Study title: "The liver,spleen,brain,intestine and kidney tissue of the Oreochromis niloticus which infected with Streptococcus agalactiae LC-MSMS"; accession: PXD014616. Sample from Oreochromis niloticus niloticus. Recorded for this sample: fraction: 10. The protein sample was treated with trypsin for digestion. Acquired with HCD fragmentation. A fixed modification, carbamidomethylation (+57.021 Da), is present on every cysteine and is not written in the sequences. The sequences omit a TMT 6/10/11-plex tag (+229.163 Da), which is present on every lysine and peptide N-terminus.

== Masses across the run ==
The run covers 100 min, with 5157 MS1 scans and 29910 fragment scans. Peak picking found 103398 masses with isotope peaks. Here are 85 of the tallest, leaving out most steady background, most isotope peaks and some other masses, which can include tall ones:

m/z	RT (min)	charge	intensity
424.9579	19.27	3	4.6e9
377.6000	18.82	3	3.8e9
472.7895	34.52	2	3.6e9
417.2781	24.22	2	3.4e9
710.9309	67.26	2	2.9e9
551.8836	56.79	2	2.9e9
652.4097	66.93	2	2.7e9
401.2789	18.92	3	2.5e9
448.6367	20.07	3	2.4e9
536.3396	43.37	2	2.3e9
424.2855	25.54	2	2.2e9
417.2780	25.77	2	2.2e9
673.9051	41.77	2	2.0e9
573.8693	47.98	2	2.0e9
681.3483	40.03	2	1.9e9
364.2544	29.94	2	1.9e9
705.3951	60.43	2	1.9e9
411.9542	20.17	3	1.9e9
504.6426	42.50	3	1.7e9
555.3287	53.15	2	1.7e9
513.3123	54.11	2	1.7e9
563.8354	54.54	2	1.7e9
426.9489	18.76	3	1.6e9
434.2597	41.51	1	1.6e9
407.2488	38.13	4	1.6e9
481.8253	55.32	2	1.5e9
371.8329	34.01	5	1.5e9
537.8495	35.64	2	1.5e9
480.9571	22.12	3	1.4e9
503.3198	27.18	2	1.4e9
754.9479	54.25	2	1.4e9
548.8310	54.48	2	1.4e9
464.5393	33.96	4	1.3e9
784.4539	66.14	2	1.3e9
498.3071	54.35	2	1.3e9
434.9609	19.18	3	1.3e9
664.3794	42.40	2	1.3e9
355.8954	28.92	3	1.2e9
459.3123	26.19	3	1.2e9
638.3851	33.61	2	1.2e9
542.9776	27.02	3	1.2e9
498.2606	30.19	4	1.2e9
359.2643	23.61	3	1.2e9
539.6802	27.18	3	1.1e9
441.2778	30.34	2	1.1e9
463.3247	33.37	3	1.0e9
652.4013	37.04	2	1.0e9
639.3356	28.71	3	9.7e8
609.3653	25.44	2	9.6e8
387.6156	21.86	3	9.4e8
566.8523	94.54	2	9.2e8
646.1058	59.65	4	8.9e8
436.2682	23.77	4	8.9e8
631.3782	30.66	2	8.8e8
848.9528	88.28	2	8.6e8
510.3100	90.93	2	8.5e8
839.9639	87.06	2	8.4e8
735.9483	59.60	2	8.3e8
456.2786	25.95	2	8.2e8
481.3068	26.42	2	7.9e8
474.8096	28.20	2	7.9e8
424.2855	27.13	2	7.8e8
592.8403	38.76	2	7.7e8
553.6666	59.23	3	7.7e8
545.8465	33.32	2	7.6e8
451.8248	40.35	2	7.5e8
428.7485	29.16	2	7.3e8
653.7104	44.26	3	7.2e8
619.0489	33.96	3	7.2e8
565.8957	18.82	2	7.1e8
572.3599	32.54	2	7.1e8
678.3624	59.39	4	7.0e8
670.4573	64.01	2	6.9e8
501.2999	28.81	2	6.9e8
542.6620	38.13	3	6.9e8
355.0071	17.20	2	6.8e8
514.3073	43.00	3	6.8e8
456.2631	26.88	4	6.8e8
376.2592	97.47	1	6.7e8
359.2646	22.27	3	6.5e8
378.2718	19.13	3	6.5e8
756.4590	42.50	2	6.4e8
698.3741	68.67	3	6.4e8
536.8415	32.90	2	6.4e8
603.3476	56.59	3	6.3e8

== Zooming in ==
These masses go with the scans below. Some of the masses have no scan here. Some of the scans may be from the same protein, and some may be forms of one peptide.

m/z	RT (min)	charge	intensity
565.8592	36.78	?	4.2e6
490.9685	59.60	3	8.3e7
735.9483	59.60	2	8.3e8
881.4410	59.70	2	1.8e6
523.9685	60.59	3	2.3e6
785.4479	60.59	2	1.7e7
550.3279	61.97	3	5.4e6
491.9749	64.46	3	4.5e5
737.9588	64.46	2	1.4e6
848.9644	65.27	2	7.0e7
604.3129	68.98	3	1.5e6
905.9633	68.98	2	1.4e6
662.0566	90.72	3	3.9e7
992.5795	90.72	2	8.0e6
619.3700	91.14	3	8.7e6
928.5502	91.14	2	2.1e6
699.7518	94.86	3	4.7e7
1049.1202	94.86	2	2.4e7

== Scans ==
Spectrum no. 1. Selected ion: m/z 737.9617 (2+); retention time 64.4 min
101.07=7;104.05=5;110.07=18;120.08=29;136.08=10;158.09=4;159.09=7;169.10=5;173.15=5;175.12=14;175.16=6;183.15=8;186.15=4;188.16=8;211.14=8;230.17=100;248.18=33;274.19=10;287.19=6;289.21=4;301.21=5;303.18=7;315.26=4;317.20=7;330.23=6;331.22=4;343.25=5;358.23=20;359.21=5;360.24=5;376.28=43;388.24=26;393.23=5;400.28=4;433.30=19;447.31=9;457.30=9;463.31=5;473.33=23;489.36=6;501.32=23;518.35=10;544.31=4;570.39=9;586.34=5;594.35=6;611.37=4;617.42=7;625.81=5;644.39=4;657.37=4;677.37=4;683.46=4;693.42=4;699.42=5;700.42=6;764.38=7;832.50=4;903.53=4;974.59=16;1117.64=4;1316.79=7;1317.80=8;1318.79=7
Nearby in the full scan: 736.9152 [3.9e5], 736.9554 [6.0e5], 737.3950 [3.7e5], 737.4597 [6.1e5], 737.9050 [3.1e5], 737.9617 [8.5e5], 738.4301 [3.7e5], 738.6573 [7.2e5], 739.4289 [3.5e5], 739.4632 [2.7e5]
Candidates, best first:
* GAVLLLEDGK at M+2 (confidence 99%)
Source protein: Uncharacterized protein (A0A669D5X2)
Fragment annotation: 230.17 intact tag | 287.19 b1+ | 330.23 a2+ | 358.23 b2+ | 376.28 y1+ | 433.30 y2+ | 457.30 b3+ | 570.39 b4+ | 677.37 y4+ | 683.46 b5+ | 903.53 y6+

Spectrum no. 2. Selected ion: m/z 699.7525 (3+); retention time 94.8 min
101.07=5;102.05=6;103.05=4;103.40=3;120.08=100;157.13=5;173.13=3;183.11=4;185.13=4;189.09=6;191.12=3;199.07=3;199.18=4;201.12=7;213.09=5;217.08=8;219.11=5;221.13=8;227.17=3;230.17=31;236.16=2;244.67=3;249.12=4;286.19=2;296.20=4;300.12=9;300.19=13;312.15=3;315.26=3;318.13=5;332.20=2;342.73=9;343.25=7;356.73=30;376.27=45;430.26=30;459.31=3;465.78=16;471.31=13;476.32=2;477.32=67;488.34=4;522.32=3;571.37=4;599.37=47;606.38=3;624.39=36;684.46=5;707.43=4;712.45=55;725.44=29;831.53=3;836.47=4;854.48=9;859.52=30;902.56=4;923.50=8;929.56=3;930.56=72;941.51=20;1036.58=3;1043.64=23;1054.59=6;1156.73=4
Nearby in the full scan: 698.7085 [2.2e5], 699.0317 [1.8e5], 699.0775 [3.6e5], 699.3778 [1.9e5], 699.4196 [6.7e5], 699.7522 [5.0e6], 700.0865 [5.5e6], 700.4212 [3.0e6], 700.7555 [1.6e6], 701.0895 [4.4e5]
Candidates, best first:
* LQQIFAILSETFTK (confidence 99%)
Source protein: Apolipoprotein A-Ib (LOC100708634, I3KIR4)
Fragment annotation: 101.07 immonium Q | 102.05 immonium E | 120.08 immonium F | 157.13 internal AI-CO | 173.13 internal LS-CO | 183.11 internal LS-H2O | 185.13 internal AI | 189.09 internal SE-CO | 191.12 internal FA-CO | 199.07 internal SE-H2O | 199.18 internal IL-CO | 201.12 internal LS | 217.08 internal SE | 219.11 internal FA | 221.13 internal TF-CO | 227.17 internal IL | 230.17 intact tag | 249.12 internal TF | 300.12 internal SET-H2O | 315.26 a1+ | 318.13 internal SET | 332.20 internal IFA | 343.25 b1+ | 376.27 y1+ | 459.31 y2-H2O+ | 471.31 b2+ | 477.32 y2+ | 571.37 a3+ | 599.37 b3+ | 606.38 y3-H2O+ | 624.39 y3+ | 684.46 a4+ | 707.43 y4-H2O+ | 712.45 b4+ | 725.44 y4+ | 831.53 a5+ | 836.47 y5-H2O+ | 854.48 y5+ | 859.52 b5+ | 902.56 a6+ | 923.50 y6-H2O+ | 930.56 b6+ | 941.51 y6+ | 1036.58 y7-H2O+ | 1043.64 b7+ | 1054.59 y7+ | 1156.73 b8+

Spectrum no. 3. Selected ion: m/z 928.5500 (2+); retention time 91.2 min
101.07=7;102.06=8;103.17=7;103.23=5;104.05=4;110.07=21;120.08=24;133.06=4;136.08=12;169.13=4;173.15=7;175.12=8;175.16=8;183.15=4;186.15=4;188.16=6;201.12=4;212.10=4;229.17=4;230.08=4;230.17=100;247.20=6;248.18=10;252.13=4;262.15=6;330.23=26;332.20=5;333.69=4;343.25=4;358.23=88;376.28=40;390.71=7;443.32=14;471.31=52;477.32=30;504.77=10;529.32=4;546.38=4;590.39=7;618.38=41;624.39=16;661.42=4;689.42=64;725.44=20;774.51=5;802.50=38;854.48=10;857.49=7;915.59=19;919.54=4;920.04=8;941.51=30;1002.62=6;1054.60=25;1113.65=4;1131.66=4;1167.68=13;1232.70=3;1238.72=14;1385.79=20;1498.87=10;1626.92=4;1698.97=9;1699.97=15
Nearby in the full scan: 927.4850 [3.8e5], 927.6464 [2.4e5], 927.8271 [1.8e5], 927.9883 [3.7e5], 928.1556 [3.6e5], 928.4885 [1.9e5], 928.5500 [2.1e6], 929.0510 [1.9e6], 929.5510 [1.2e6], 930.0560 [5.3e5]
Compared with scan 2, the neutral mass is about 241.15 Da lighter. Shared peaks include that scan's y1+, y2+, y3+, y4+, y5+, y6+ and y7+. Moved by the same mass: scan 2's b3+ to 358.23 (b1+ here), b4+ to 471.31 (b2+ here), b5+ to 618.38 (b3+ here), b6+ to 689.42 (b4+ here), b7+ to 802.50 (b5+ here).
Candidates, best first:
* QIFAILSETFTK (confidence 99%)
Source protein: Apolipoprotein A-Ib (LOC100708634, I3KIR4)
Fragment annotation: 101.07 immonium Q | 102.06 immonium E | 120.08 immonium F | 201.12 internal LS | 230.17 intact tag | 330.23 a1+ | 332.20 internal IFA | 358.23 b1+ | 376.28 y1+ | 443.32 a2+ | 471.31 b2+ | 477.32 y2+ | 590.39 a3+ | 618.38 b3+ | 624.39 y3+ | 661.42 a4+ | 689.42 b4+ | 725.44 y4+ | 774.51 a5+ | 802.50 b5+ | 854.48 y5+ | 915.59 b6+ | 919.54 parent-H2O++ | 920.04 parent-NH3++ | 941.51 y6+ | 1002.62 b7+ | 1054.60 y7+ | 1113.65 b8-H2O+ | 1131.66 b8+ | 1167.68 y8+ | 1232.70 b9+ | 1238.72 y9+ | 1385.79 y10+ | 1498.87 y11+

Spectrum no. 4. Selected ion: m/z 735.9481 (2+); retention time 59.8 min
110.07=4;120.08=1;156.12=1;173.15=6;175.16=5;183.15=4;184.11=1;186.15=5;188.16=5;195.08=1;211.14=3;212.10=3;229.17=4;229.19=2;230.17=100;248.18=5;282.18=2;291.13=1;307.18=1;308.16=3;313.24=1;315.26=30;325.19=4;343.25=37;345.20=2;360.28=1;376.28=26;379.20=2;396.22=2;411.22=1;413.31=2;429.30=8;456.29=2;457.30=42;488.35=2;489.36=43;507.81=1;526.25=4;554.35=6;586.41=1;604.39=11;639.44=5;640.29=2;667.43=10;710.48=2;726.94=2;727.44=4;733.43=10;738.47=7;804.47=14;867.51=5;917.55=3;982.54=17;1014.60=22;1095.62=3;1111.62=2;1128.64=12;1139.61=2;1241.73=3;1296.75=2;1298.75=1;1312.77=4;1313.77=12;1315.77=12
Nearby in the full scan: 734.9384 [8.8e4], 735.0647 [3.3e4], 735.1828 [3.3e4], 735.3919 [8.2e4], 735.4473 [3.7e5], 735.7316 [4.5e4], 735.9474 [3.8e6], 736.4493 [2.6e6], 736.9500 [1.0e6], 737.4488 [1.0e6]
Candidates, best first:
* INPLAEDIK (confidence 99%)
Source protein: Apolipoprotein A-Ib (LOC100708634, I3KIR4)
Fragment annotation: 183.15 internal PL-CO | 184.11 internal NP-CO | 211.14 internal PL | 212.10 internal NP | 230.17 intact tag | 282.18 internal PLA | 315.26 a1+ | 325.19 internal NPL | 343.25 b1+ | 376.28 y1+ | 396.22 internal NPLA | 411.22 internal PLAE | 429.30 a2+ | 457.30 b2+ | 489.36 y2+ | 507.81 y7++ | 526.25 internal PLAED | 554.35 b3+ | 604.39 y3+ | 639.44 a4+ | 667.43 b4+ | 710.48 a5+ | 726.94 parent-H2O++ | 727.44 parent-NH3++ | 733.43 y4+ | 738.47 b5+ | 804.47 y5+ | 867.51 b6+ | 917.55 y6+ | 982.54 b7+ | 1014.60 y7+ | 1095.62 b8+ | 1111.62 y8-NH3+ | 1128.64 y8+

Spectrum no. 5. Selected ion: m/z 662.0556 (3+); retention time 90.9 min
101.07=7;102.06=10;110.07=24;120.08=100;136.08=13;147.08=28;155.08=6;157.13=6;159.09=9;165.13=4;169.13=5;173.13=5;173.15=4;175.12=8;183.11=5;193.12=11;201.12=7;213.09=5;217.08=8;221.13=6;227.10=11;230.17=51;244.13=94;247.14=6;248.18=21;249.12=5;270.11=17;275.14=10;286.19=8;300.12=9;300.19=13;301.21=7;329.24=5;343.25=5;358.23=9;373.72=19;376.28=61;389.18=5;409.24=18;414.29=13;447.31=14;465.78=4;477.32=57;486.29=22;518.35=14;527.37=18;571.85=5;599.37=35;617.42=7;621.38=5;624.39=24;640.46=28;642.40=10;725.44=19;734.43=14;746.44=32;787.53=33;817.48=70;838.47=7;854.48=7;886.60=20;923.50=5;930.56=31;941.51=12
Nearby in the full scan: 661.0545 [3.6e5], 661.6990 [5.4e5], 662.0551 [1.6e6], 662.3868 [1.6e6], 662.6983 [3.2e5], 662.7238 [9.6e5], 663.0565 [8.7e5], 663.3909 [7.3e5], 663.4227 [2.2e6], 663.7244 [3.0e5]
Relative to scan 2, this peptide measures about 113.09 Da lighter. The peaks in common include that scan's y1+, y2+, y3+, y4+, y5+ and y6+. Moved by the same mass: scan 2's b2+ to 358.23 (b1+ here), b3+ to 486.29 (b2+ here), b4+ to 599.37 (b3+ here), b5+ to 746.44 (b4+ here), b6+ to 817.48 (b5+ here).
Candidates, best first:
* QQIFAILSETFTK (confidence 99%)
Source protein: Apolipoprotein A-Ib (LOC100708634, I3KIR4)
Fragment annotation: 101.07 immonium Q | 102.06 immonium E | 120.08 immonium F | 173.13 internal LS-CO | 183.11 internal LS-H2O | 201.12 internal LS | 217.08 internal SE | 221.13 internal TF-CO | 230.17 intact tag | 249.12 internal TF | 358.23 b1+ | 376.28 y1+ | 477.32 y2+ | 486.29 b2+ | 599.37 b3+ | 624.39 y3+ | 725.44 y4+ | 746.44 b4+ | 817.48 b5+ | 854.48 y5+ | 923.50 y6-H2O+ | 930.56 b6+ | 941.51 y6+

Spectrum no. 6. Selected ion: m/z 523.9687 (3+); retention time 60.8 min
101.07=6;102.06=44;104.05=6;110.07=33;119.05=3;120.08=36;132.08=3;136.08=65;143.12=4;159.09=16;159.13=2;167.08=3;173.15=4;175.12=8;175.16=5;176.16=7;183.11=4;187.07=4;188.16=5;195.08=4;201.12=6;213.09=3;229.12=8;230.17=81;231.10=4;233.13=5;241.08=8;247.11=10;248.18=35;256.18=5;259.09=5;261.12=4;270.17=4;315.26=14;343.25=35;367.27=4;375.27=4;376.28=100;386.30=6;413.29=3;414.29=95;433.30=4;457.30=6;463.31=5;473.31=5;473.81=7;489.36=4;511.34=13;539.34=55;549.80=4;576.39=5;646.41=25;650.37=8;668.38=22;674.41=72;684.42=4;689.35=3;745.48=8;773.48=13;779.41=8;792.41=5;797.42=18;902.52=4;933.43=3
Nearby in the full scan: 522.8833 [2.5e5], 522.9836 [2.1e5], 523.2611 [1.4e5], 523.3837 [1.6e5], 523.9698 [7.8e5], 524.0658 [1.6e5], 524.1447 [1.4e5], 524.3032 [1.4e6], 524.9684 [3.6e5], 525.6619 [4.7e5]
Candidates, best first:
* LAPYVEEYK (confidence 99%)
Source protein: Apolipoprotein A-Ib (LOC100708634, I3KIR4)
Fragment annotation: 102.06 immonium E | 136.08 immonium Y | 201.12 internal VE-CO | 229.12 internal VE | 230.17 intact tag | 231.10 internal EE-CO | 233.13 internal PY-CO | 241.08 internal EE-H2O | 259.09 internal EE | 261.12 internal PY | 270.17 y2++ | 315.26 a1+ | 343.25 b1+ | 376.28 y1+ | 386.30 a2+ | 414.29 b2+ | 511.34 b3+ | 539.34 y2+ | 646.41 a4+ | 650.37 y3-H2O+ | 668.38 y3+ | 674.41 b4+ | 745.48 a5+ | 773.48 b5+ | 779.41 y4-H2O+ | 797.42 y4+ | 902.52 b6+

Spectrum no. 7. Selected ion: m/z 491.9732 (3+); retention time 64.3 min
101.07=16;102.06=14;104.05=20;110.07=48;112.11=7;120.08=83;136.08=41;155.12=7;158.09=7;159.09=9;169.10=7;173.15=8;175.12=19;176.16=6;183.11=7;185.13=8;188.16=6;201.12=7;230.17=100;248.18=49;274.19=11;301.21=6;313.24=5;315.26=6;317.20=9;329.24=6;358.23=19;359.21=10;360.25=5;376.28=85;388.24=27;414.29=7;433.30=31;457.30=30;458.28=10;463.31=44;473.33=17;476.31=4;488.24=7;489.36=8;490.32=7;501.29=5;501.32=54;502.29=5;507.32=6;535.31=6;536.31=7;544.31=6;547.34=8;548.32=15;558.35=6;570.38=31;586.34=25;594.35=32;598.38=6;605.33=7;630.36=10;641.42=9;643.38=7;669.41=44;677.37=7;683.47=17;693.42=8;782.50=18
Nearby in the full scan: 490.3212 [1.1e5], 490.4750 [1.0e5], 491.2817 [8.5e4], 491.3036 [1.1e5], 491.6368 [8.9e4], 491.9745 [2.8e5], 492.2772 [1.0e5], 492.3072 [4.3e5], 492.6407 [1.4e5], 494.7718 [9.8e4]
Candidates, best first:
* GAVLLLEDGK at M+1 (confidence 99%)
Source protein: Uncharacterized protein (A0A669D5X2)
Fragment annotation: 102.06 immonium E | 230.17 intact tag | 358.23 b2+ | 376.28 y1+ | 433.30 y2+ | 457.30 b3+ | 548.32 y3+ | 558.35 y8++ | 570.38 b4+ | 677.37 y4+ | 683.47 b5+

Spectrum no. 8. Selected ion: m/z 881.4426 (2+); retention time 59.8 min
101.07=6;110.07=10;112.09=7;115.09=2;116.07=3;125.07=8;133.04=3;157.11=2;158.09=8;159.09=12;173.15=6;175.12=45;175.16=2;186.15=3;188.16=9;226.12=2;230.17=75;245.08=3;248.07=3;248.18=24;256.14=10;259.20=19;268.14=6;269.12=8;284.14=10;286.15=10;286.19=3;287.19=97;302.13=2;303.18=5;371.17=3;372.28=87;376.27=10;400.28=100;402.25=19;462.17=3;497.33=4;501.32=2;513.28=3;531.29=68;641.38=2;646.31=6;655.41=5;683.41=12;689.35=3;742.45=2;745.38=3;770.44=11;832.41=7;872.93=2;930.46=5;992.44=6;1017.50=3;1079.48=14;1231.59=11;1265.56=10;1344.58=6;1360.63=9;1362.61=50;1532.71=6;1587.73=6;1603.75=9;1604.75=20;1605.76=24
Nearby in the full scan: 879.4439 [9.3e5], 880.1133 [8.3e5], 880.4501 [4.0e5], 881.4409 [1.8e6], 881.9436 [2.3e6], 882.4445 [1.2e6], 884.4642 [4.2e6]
Candidates, best first:
* GLPWSCSVDEVQR (confidence 99%)
Source protein: Heterogeneous nuclear ribonucleoprotein H1 (hnrnph1, I3KMN9)
Fragment annotation: 101.07 immonium Q | 112.09 immonium R-NH3 | 133.04 immonium C(cam) | 157.11 y1-H2O+ | 158.09 y1-NH3+ | 159.09 immonium W | 175.12 y1+ | 230.17 intact tag | 245.08 internal DE | 248.07 internal SC | 256.14 internal PW-CO | 259.20 a1+ | 284.14 internal PW | 286.15 y2-NH3+ | 287.19 b1+ | 302.13 internal SVD | 303.18 y2+ | 371.17 internal PWS | 372.28 a2+ | 400.28 b2+ | 402.25 y3+ | 462.17 internal CSVD | 497.33 b3+ | 513.28 y4-H2O+ | 531.29 y4+ | 646.31 y5+ | 655.41 a4+ | 683.41 b4+ | 742.45 a5+ | 745.38 y6+ | 770.44 b5+ | 832.41 y7+ | 872.93 parent-NH3++ | 930.46 b6+ | 992.44 y8+ | 1017.50 b7+ | 1079.48 y9+ | 1231.59 b9+ | 1265.56 y10+ | 1360.63 b10+ | 1362.61 y11+

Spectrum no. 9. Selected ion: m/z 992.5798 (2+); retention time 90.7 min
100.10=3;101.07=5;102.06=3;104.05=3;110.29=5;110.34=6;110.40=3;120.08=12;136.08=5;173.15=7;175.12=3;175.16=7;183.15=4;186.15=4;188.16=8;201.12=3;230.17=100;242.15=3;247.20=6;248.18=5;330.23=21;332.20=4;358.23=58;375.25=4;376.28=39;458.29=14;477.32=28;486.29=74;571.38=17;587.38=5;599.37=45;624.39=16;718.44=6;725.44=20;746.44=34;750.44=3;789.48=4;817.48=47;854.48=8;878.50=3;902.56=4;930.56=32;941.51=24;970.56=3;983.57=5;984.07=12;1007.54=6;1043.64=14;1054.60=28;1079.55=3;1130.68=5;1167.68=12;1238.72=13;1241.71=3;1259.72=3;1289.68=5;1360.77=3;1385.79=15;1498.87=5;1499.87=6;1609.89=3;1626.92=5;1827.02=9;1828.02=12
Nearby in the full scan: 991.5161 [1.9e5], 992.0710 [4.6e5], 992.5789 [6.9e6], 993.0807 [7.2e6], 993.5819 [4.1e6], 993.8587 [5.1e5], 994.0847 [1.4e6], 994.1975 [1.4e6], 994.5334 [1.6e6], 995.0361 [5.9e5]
The same neutral mass as scan 5, in a different charge state and at about the same time. Shared peaks include that scan's b5+, b6+, y1+, y2+, y3+, y4+, y5+ and y6+.
Candidates, best first:
* QQIFAILSETFTK (confidence 99%)
Source protein: Apolipoprotein A-Ib (LOC100708634, I3KIR4)
Fragment annotation: 101.07 immonium Q | 102.06 immonium E | 120.08 immonium F | 201.12 internal LS | 230.17 intact tag | 242.15 internal QI | 330.23 a1+ | 332.20 internal IFA | 358.23 b1+ | 376.28 y1+ | 458.29 a2+ | 477.32 y2+ | 486.29 b2+ | 571.38 a3+ | 599.37 b3+ | 624.39 y3+ | 718.44 a4+ | 725.44 y4+ | 746.44 b4+ | 789.48 a5+ | 817.48 b5+ | 854.48 y5+ | 902.56 a6+ | 930.56 b6+ | 941.51 y6+ | 983.57 parent-H2O++ | 984.07 parent-NH3++ | 1043.64 b7+ | 1054.60 y7+ | 1130.68 b8+ | 1167.68 y8+ | 1238.72 y9+ | 1241.71 b9-H2O+ | 1259.72 b9+ | 1360.77 b10+ | 1385.79 y10+ | 1498.87 y11+ | 1499.87 y11+ iso1 | 1609.89 y12-NH3+ | 1626.92 y12+

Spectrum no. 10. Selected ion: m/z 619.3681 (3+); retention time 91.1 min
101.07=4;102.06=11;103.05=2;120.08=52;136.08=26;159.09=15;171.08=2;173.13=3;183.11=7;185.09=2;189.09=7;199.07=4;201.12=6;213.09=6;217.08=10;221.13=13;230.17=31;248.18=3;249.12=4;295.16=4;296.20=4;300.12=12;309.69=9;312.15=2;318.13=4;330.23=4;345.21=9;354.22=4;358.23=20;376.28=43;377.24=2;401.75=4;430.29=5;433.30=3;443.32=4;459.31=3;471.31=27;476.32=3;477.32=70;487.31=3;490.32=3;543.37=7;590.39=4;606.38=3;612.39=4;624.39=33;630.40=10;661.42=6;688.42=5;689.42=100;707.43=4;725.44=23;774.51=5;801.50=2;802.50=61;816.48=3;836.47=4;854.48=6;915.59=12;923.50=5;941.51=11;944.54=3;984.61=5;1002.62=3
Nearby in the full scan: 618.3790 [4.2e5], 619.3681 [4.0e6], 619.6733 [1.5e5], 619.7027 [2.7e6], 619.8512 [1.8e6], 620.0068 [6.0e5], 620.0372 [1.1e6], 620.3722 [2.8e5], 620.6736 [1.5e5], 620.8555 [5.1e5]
Same neutral mass as scan 3, at another charge and at about the same time. Shared peaks include that scan's b6+, b7+, y1+, y2+, y3+, y4+, y5+ and y6+.
Candidates, best first:
* QIFAILSETFTK (confidence 99%)
Source protein: Apolipoprotein A-Ib (LOC100708634, I3KIR4)
Fragment annotation: 101.07 immonium Q | 102.06 immonium E | 120.08 immonium F | 173.13 internal LS-CO | 183.11 internal LS-H2O | 189.09 internal SE-CO | 199.07 internal SE-H2O | 201.12 internal LS | 217.08 internal SE | 221.13 internal TF-CO | 230.17 intact tag | 249.12 internal TF | 300.12 internal SET-H2O | 318.13 internal SET | 330.23 a1+ | 354.22 y4-H2O++ | 358.23 b1+ | 376.28 y1+ | 443.32 a2+ | 459.31 y2-H2O+ | 471.31 b2+ | 477.32 y2+ | 590.39 a3+ | 606.38 y3-H2O+ | 624.39 y3+ | 661.42 a4+ | 689.42 b4+ | 707.43 y4-H2O+ | 725.44 y4+ | 774.51 a5+ | 802.50 b5+ | 836.47 y5-H2O+ | 854.48 y5+ | 915.59 b6+ | 923.50 y6-H2O+ | 941.51 y6+ | 984.61 b7-H2O+ | 1002.62 b7+

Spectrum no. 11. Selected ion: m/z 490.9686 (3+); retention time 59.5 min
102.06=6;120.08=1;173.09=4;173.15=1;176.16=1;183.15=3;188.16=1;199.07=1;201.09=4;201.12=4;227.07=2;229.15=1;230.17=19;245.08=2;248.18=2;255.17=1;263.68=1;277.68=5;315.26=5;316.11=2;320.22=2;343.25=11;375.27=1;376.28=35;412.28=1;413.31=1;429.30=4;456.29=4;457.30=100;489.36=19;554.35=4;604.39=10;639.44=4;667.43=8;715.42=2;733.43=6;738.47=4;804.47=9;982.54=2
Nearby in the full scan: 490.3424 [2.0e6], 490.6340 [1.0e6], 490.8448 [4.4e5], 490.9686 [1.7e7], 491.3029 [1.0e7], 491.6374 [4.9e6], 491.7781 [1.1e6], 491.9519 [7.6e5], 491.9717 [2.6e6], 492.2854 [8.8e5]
Same neutral mass as scan 4, in a different charge state and at about the same time. Recurring here: scan 4's b4+, b5+, b7+, y1+, y2+, y3+, y4+ and y5+.
Candidates, best first:
* INPLAEDIK (confidence 99%)
Source protein: Apolipoprotein A-Ib (LOC100708634, I3KIR4)
Fragment annotation: 102.06 immonium E | 173.09 internal AE-CO | 201.09 internal AE | 227.07 internal ED-H2O | 230.17 intact tag | 245.08 internal ED | 315.26 a1+ | 316.11 internal AED | 343.25 b1+ | 376.28 y1+ | 429.30 a2+ | 457.30 b2+ | 489.36 y2+ | 554.35 b3+ | 604.39 y3+ | 639.44 a4+ | 667.43 b4+ | 715.42 y4-H2O+ | 733.43 y4+ | 738.47 b5+ | 804.47 y5+ | 982.54 b7+

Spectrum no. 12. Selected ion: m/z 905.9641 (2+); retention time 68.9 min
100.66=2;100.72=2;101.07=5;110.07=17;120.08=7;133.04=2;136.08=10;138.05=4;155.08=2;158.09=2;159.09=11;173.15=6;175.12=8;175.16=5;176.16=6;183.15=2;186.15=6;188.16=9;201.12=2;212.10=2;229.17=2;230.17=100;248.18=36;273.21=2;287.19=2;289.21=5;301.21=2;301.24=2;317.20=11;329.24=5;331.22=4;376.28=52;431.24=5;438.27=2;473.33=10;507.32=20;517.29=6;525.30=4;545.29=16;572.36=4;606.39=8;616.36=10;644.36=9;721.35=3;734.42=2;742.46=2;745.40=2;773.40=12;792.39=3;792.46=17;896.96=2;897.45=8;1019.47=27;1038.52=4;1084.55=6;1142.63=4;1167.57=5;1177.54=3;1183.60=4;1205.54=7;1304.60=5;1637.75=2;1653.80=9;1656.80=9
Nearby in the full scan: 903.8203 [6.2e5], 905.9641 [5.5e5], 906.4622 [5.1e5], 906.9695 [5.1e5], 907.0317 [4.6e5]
Candidates, best first:
* SNNVEMDWVMK (confidence 99%)
Source protein: Heterogeneous nuclear ribonucleoprotein H1 (hnrnph1, I3KMN9)
Fragment annotation: 159.09 immonium W | 230.17 intact tag | 289.21 a1+ | 317.20 b1+ | 376.28 y1+ | 431.24 b2+ | 507.32 y2+ | 517.29 a3+ | 545.29 b3+ | 606.39 y3+ | 616.36 a4+ | 644.36 b4+ | 745.40 a5+ | 773.40 b5+ | 792.46 y4+ | 896.96 parent-H2O++ | 897.45 parent-NH3++ | 1019.47 b7+ | 1038.52 y6+ | 1167.57 y7+ | 1177.54 a8+ | 1205.54 b8+ | 1304.60 b9+

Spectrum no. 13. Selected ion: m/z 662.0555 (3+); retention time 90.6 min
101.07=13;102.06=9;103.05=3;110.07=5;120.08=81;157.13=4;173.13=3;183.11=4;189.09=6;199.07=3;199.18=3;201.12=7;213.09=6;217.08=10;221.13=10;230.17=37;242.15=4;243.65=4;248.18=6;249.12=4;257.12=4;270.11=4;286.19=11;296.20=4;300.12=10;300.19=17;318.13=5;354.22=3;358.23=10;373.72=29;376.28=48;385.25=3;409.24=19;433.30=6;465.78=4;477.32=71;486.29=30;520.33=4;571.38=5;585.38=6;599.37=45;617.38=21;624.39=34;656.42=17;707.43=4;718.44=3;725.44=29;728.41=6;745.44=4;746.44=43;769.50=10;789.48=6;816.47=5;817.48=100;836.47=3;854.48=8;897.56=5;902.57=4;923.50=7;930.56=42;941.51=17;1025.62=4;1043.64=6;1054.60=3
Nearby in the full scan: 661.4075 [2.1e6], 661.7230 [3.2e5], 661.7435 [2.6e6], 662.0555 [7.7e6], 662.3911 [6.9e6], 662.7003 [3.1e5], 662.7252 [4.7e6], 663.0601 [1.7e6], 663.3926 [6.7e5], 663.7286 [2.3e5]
The same precursor as scan 5 and at about the same time. Shared peaks include that scan's b5+, b6+, y1+, y2+, y3+, y4+, y5+ and y6+.
Candidates, best first:
* QQIFAILSETFTK (confidence 99%)
Source protein: Apolipoprotein A-Ib (LOC100708634, I3KIR4)
Fragment annotation: 101.07 immonium Q | 102.06 immonium E | 120.08 immonium F | 173.13 internal LS-CO | 183.11 internal LS-H2O | 189.09 internal SE-CO | 199.07 internal SE-H2O | 201.12 internal LS | 217.08 internal SE | 221.13 internal TF-CO | 230.17 intact tag | 242.15 internal QI | 249.12 internal TF | 300.12 internal SET-H2O | 318.13 internal SET | 354.22 y4-H2O++ | 358.23 b1+ | 376.28 y1+ | 477.32 y2+ | 486.29 b2+ | 571.38 a3+ | 599.37 b3+ | 624.39 y3+ | 707.43 y4-H2O+ | 718.44 a4+ | 725.44 y4+ | 746.44 b4+ | 789.48 a5+ | 817.48 b5+ | 836.47 y5-H2O+ | 854.48 y5+ | 902.57 a6+ | 923.50 y6-H2O+ | 930.56 b6+ | 941.51 y6+ | 1043.64 b7+ | 1054.60 y7+

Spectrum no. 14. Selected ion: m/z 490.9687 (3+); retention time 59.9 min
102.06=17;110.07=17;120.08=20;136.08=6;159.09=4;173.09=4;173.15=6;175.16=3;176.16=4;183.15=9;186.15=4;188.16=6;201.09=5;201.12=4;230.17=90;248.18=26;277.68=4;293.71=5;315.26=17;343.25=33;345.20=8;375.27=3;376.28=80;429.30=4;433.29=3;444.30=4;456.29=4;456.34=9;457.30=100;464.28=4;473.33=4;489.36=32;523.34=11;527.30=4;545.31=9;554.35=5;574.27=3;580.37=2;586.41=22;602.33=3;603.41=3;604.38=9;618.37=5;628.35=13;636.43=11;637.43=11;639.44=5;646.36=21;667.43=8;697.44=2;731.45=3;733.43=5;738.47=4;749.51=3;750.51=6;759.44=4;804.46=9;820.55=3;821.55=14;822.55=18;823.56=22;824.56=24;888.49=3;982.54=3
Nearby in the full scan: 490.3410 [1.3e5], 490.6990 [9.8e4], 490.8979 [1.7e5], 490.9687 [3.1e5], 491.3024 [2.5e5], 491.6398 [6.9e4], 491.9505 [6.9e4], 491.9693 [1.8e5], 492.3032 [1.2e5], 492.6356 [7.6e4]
The same precursor as scan 11 and at about the same time. Shared peaks include that scan's b4+, b5+, b7+, y1+, y2+, y3+, y4+ and y5+.
Candidates, best first:
* INPLAEDIK (confidence 99%)
Source protein: Apolipoprotein A-Ib (LOC100708634, I3KIR4)
Fragment annotation: 102.06 immonium E | 230.17 intact tag | 315.26 a1+ | 343.25 b1+ | 376.28 y1+ | 429.30 a2+ | 457.30 b2+ | 489.36 y2+ | 554.35 b3+ | 604.38 y3+ | 639.44 a4+ | 667.43 b4+ | 733.43 y4+ | 738.47 b5+ | 804.46 y5+ | 982.54 b7+

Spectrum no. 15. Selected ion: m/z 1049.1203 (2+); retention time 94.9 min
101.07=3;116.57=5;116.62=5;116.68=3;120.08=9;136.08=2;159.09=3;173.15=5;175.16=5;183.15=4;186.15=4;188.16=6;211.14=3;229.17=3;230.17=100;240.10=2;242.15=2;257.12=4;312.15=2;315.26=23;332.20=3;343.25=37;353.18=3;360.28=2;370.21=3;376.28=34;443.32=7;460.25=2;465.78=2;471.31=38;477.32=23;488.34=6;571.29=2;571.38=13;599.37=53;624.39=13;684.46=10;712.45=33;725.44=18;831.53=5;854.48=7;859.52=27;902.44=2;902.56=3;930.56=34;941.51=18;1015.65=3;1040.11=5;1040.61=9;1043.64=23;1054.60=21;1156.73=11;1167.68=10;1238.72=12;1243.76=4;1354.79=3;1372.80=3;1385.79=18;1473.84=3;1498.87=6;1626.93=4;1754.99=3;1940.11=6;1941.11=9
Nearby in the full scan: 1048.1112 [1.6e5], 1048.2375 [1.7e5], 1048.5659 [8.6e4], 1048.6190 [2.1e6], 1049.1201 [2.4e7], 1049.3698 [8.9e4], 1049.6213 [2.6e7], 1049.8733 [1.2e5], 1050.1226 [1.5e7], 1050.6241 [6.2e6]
The same neutral mass as scan 2, in a different charge state and at about the same time. Shared peaks include that scan's b8+, y1+, y2+, y3+, y4+, y5+, y6+ and y7+.
Candidates, best first:
* LQQIFAILSETFTK (confidence 99%)
Source protein: Apolipoprotein A-Ib (LOC100708634, I3KIR4)
Fragment annotation: 101.07 immonium Q | 120.08 immonium F | 230.17 intact tag | 242.15 internal QI | 257.12 internal QQ | 315.26 a1+ | 332.20 internal IFA | 343.25 b1+ | 370.21 internal QQI | 376.28 y1+ | 443.32 a2+ | 460.25 internal QIFA | 471.31 b2+ | 477.32 y2+ | 571.38 a3+ | 599.37 b3+ | 624.39 y3+ | 684.46 a4+ | 712.45 b4+ | 725.44 y4+ | 831.53 a5+ | 854.48 y5+ | 859.52 b5+ | 902.56 a6+ | 930.56 b6+ | 941.51 y6+ | 1015.65 a7+ | 1040.11 parent-H2O++ | 1040.61 parent-NH3++ | 1043.64 b7+ | 1054.60 y7+ | 1156.73 b8+ | 1167.68 y8+ | 1238.72 y9+ | 1243.76 b9+ | 1354.79 b10-H2O+ | 1372.80 b10+ | 1385.79 y10+ | 1473.84 b11+ | 1498.87 y11+ | 1626.93 y12+ | 1754.99 y13+

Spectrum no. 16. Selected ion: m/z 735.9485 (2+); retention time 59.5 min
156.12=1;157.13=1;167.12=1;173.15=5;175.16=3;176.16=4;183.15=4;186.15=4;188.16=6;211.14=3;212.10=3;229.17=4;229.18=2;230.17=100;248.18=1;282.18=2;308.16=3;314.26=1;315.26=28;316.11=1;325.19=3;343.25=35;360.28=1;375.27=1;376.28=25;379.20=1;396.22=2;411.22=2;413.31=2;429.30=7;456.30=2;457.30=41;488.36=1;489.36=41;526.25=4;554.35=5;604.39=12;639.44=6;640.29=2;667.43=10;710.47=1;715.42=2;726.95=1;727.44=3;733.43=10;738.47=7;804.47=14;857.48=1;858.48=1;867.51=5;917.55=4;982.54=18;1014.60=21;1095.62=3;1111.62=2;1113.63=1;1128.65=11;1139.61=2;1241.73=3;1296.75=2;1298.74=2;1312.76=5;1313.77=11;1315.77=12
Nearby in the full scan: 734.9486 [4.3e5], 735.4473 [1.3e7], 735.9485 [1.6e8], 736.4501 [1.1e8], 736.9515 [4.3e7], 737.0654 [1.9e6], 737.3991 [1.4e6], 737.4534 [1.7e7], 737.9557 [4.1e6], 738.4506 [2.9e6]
The same precursor as scan 4 and at about the same time. Shared peaks include that scan's y1+, y2+, y3+, y4+, y5+, y6+, y7+ and y8+.
Candidates, best first:
* INPLAEDIK (confidence 99%)
Source protein: Apolipoprotein A-Ib (LOC100708634, I3KIR4)
Fragment annotation: 183.15 internal PL-CO | 211.14 internal PL | 212.10 internal NP | 230.17 intact tag | 282.18 internal PLA | 315.26 a1+ | 316.11 internal AED | 325.19 internal NPL | 343.25 b1+ | 376.28 y1+ | 396.22 internal NPLA | 411.22 internal PLAE | 429.30 a2+ | 457.30 b2+ | 489.36 y2+ | 526.25 internal PLAED | 554.35 b3+ | 604.39 y3+ | 639.44 a4+ | 667.43 b4+ | 710.47 a5+ | 715.42 y4-H2O+ | 726.95 parent-H2O++ | 727.44 parent-NH3++ | 733.43 y4+ | 738.47 b5+ | 804.47 y5+ | 867.51 b6+ | 917.55 y6+ | 982.54 b7+ | 1014.60 y7+ | 1095.62 b8+ | 1111.62 y8-NH3+ | 1128.65 y8+

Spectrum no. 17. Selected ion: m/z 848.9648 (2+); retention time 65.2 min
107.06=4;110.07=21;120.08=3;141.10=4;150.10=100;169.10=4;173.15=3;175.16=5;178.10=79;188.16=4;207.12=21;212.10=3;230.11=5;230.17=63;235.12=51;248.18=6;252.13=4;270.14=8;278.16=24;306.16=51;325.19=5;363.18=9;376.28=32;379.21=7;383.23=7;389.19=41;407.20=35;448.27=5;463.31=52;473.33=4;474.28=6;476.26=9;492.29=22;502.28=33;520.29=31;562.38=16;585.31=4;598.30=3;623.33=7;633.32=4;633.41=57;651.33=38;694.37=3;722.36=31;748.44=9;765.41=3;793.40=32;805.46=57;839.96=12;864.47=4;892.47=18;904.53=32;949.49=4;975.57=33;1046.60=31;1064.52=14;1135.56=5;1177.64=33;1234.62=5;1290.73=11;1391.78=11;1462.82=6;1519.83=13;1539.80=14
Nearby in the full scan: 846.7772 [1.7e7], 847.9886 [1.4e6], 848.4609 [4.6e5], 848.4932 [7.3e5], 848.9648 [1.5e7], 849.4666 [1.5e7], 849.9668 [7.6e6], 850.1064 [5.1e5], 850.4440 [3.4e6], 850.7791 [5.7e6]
Candidates, best first: no peptide assigned

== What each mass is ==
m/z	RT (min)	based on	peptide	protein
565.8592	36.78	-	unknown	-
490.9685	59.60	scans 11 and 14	INPLAEDIK	Apolipoprotein A-Ib (I3KIR4)
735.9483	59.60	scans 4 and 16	INPLAEDIK	Apolipoprotein A-Ib (I3KIR4)
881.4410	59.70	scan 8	GLPWSCSVDEVQR	hnrnph1
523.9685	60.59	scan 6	LAPYVEEYK	Apolipoprotein A-Ib (I3KIR4)
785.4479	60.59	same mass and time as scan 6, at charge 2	LAPYVEEYK	Apolipoprotein A-Ib (I3KIR4)
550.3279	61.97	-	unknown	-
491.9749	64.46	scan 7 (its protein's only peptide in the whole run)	GAVLLLEDGK at M+1	Uncharacterized protein (A0A669D5X2) (rests on one peptide)
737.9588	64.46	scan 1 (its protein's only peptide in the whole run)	GAVLLLEDGK at M+2	Uncharacterized protein (A0A669D5X2) (rests on one peptide)
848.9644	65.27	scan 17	unknown	-
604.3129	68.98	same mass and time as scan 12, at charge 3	SNNVEMDWVMK	hnrnph1
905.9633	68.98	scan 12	SNNVEMDWVMK	hnrnph1
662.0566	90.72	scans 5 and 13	QQIFAILSETFTK	Apolipoprotein A-Ib (I3KIR4)
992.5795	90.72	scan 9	QQIFAILSETFTK	Apolipoprotein A-Ib (I3KIR4)
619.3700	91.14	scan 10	QIFAILSETFTK	Apolipoprotein A-Ib (I3KIR4)
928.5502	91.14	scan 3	QIFAILSETFTK	Apolipoprotein A-Ib (I3KIR4)
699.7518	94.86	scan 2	LQQIFAILSETFTK	Apolipoprotein A-Ib (I3KIR4)
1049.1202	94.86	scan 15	LQQIFAILSETFTK	Apolipoprotein A-Ib (I3KIR4)

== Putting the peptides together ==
- Scans 2, 3, 4, 5, 6, 9, 10, 11, 13, 14, 15 and 16: 5 peptides of Apolipoprotein A-Ib (LOC100708634, I3KIR4). These scans cover residues 205-213, 238-246 and 249-262 of its 263 residues.
- Scans 8 and 12: 2 peptides of Heterogeneous nuclear ribonucleoprotein H1 (hnrnph1, I3KMN9). These scans cover residues 12-24 and 83-93 of its 406 residues.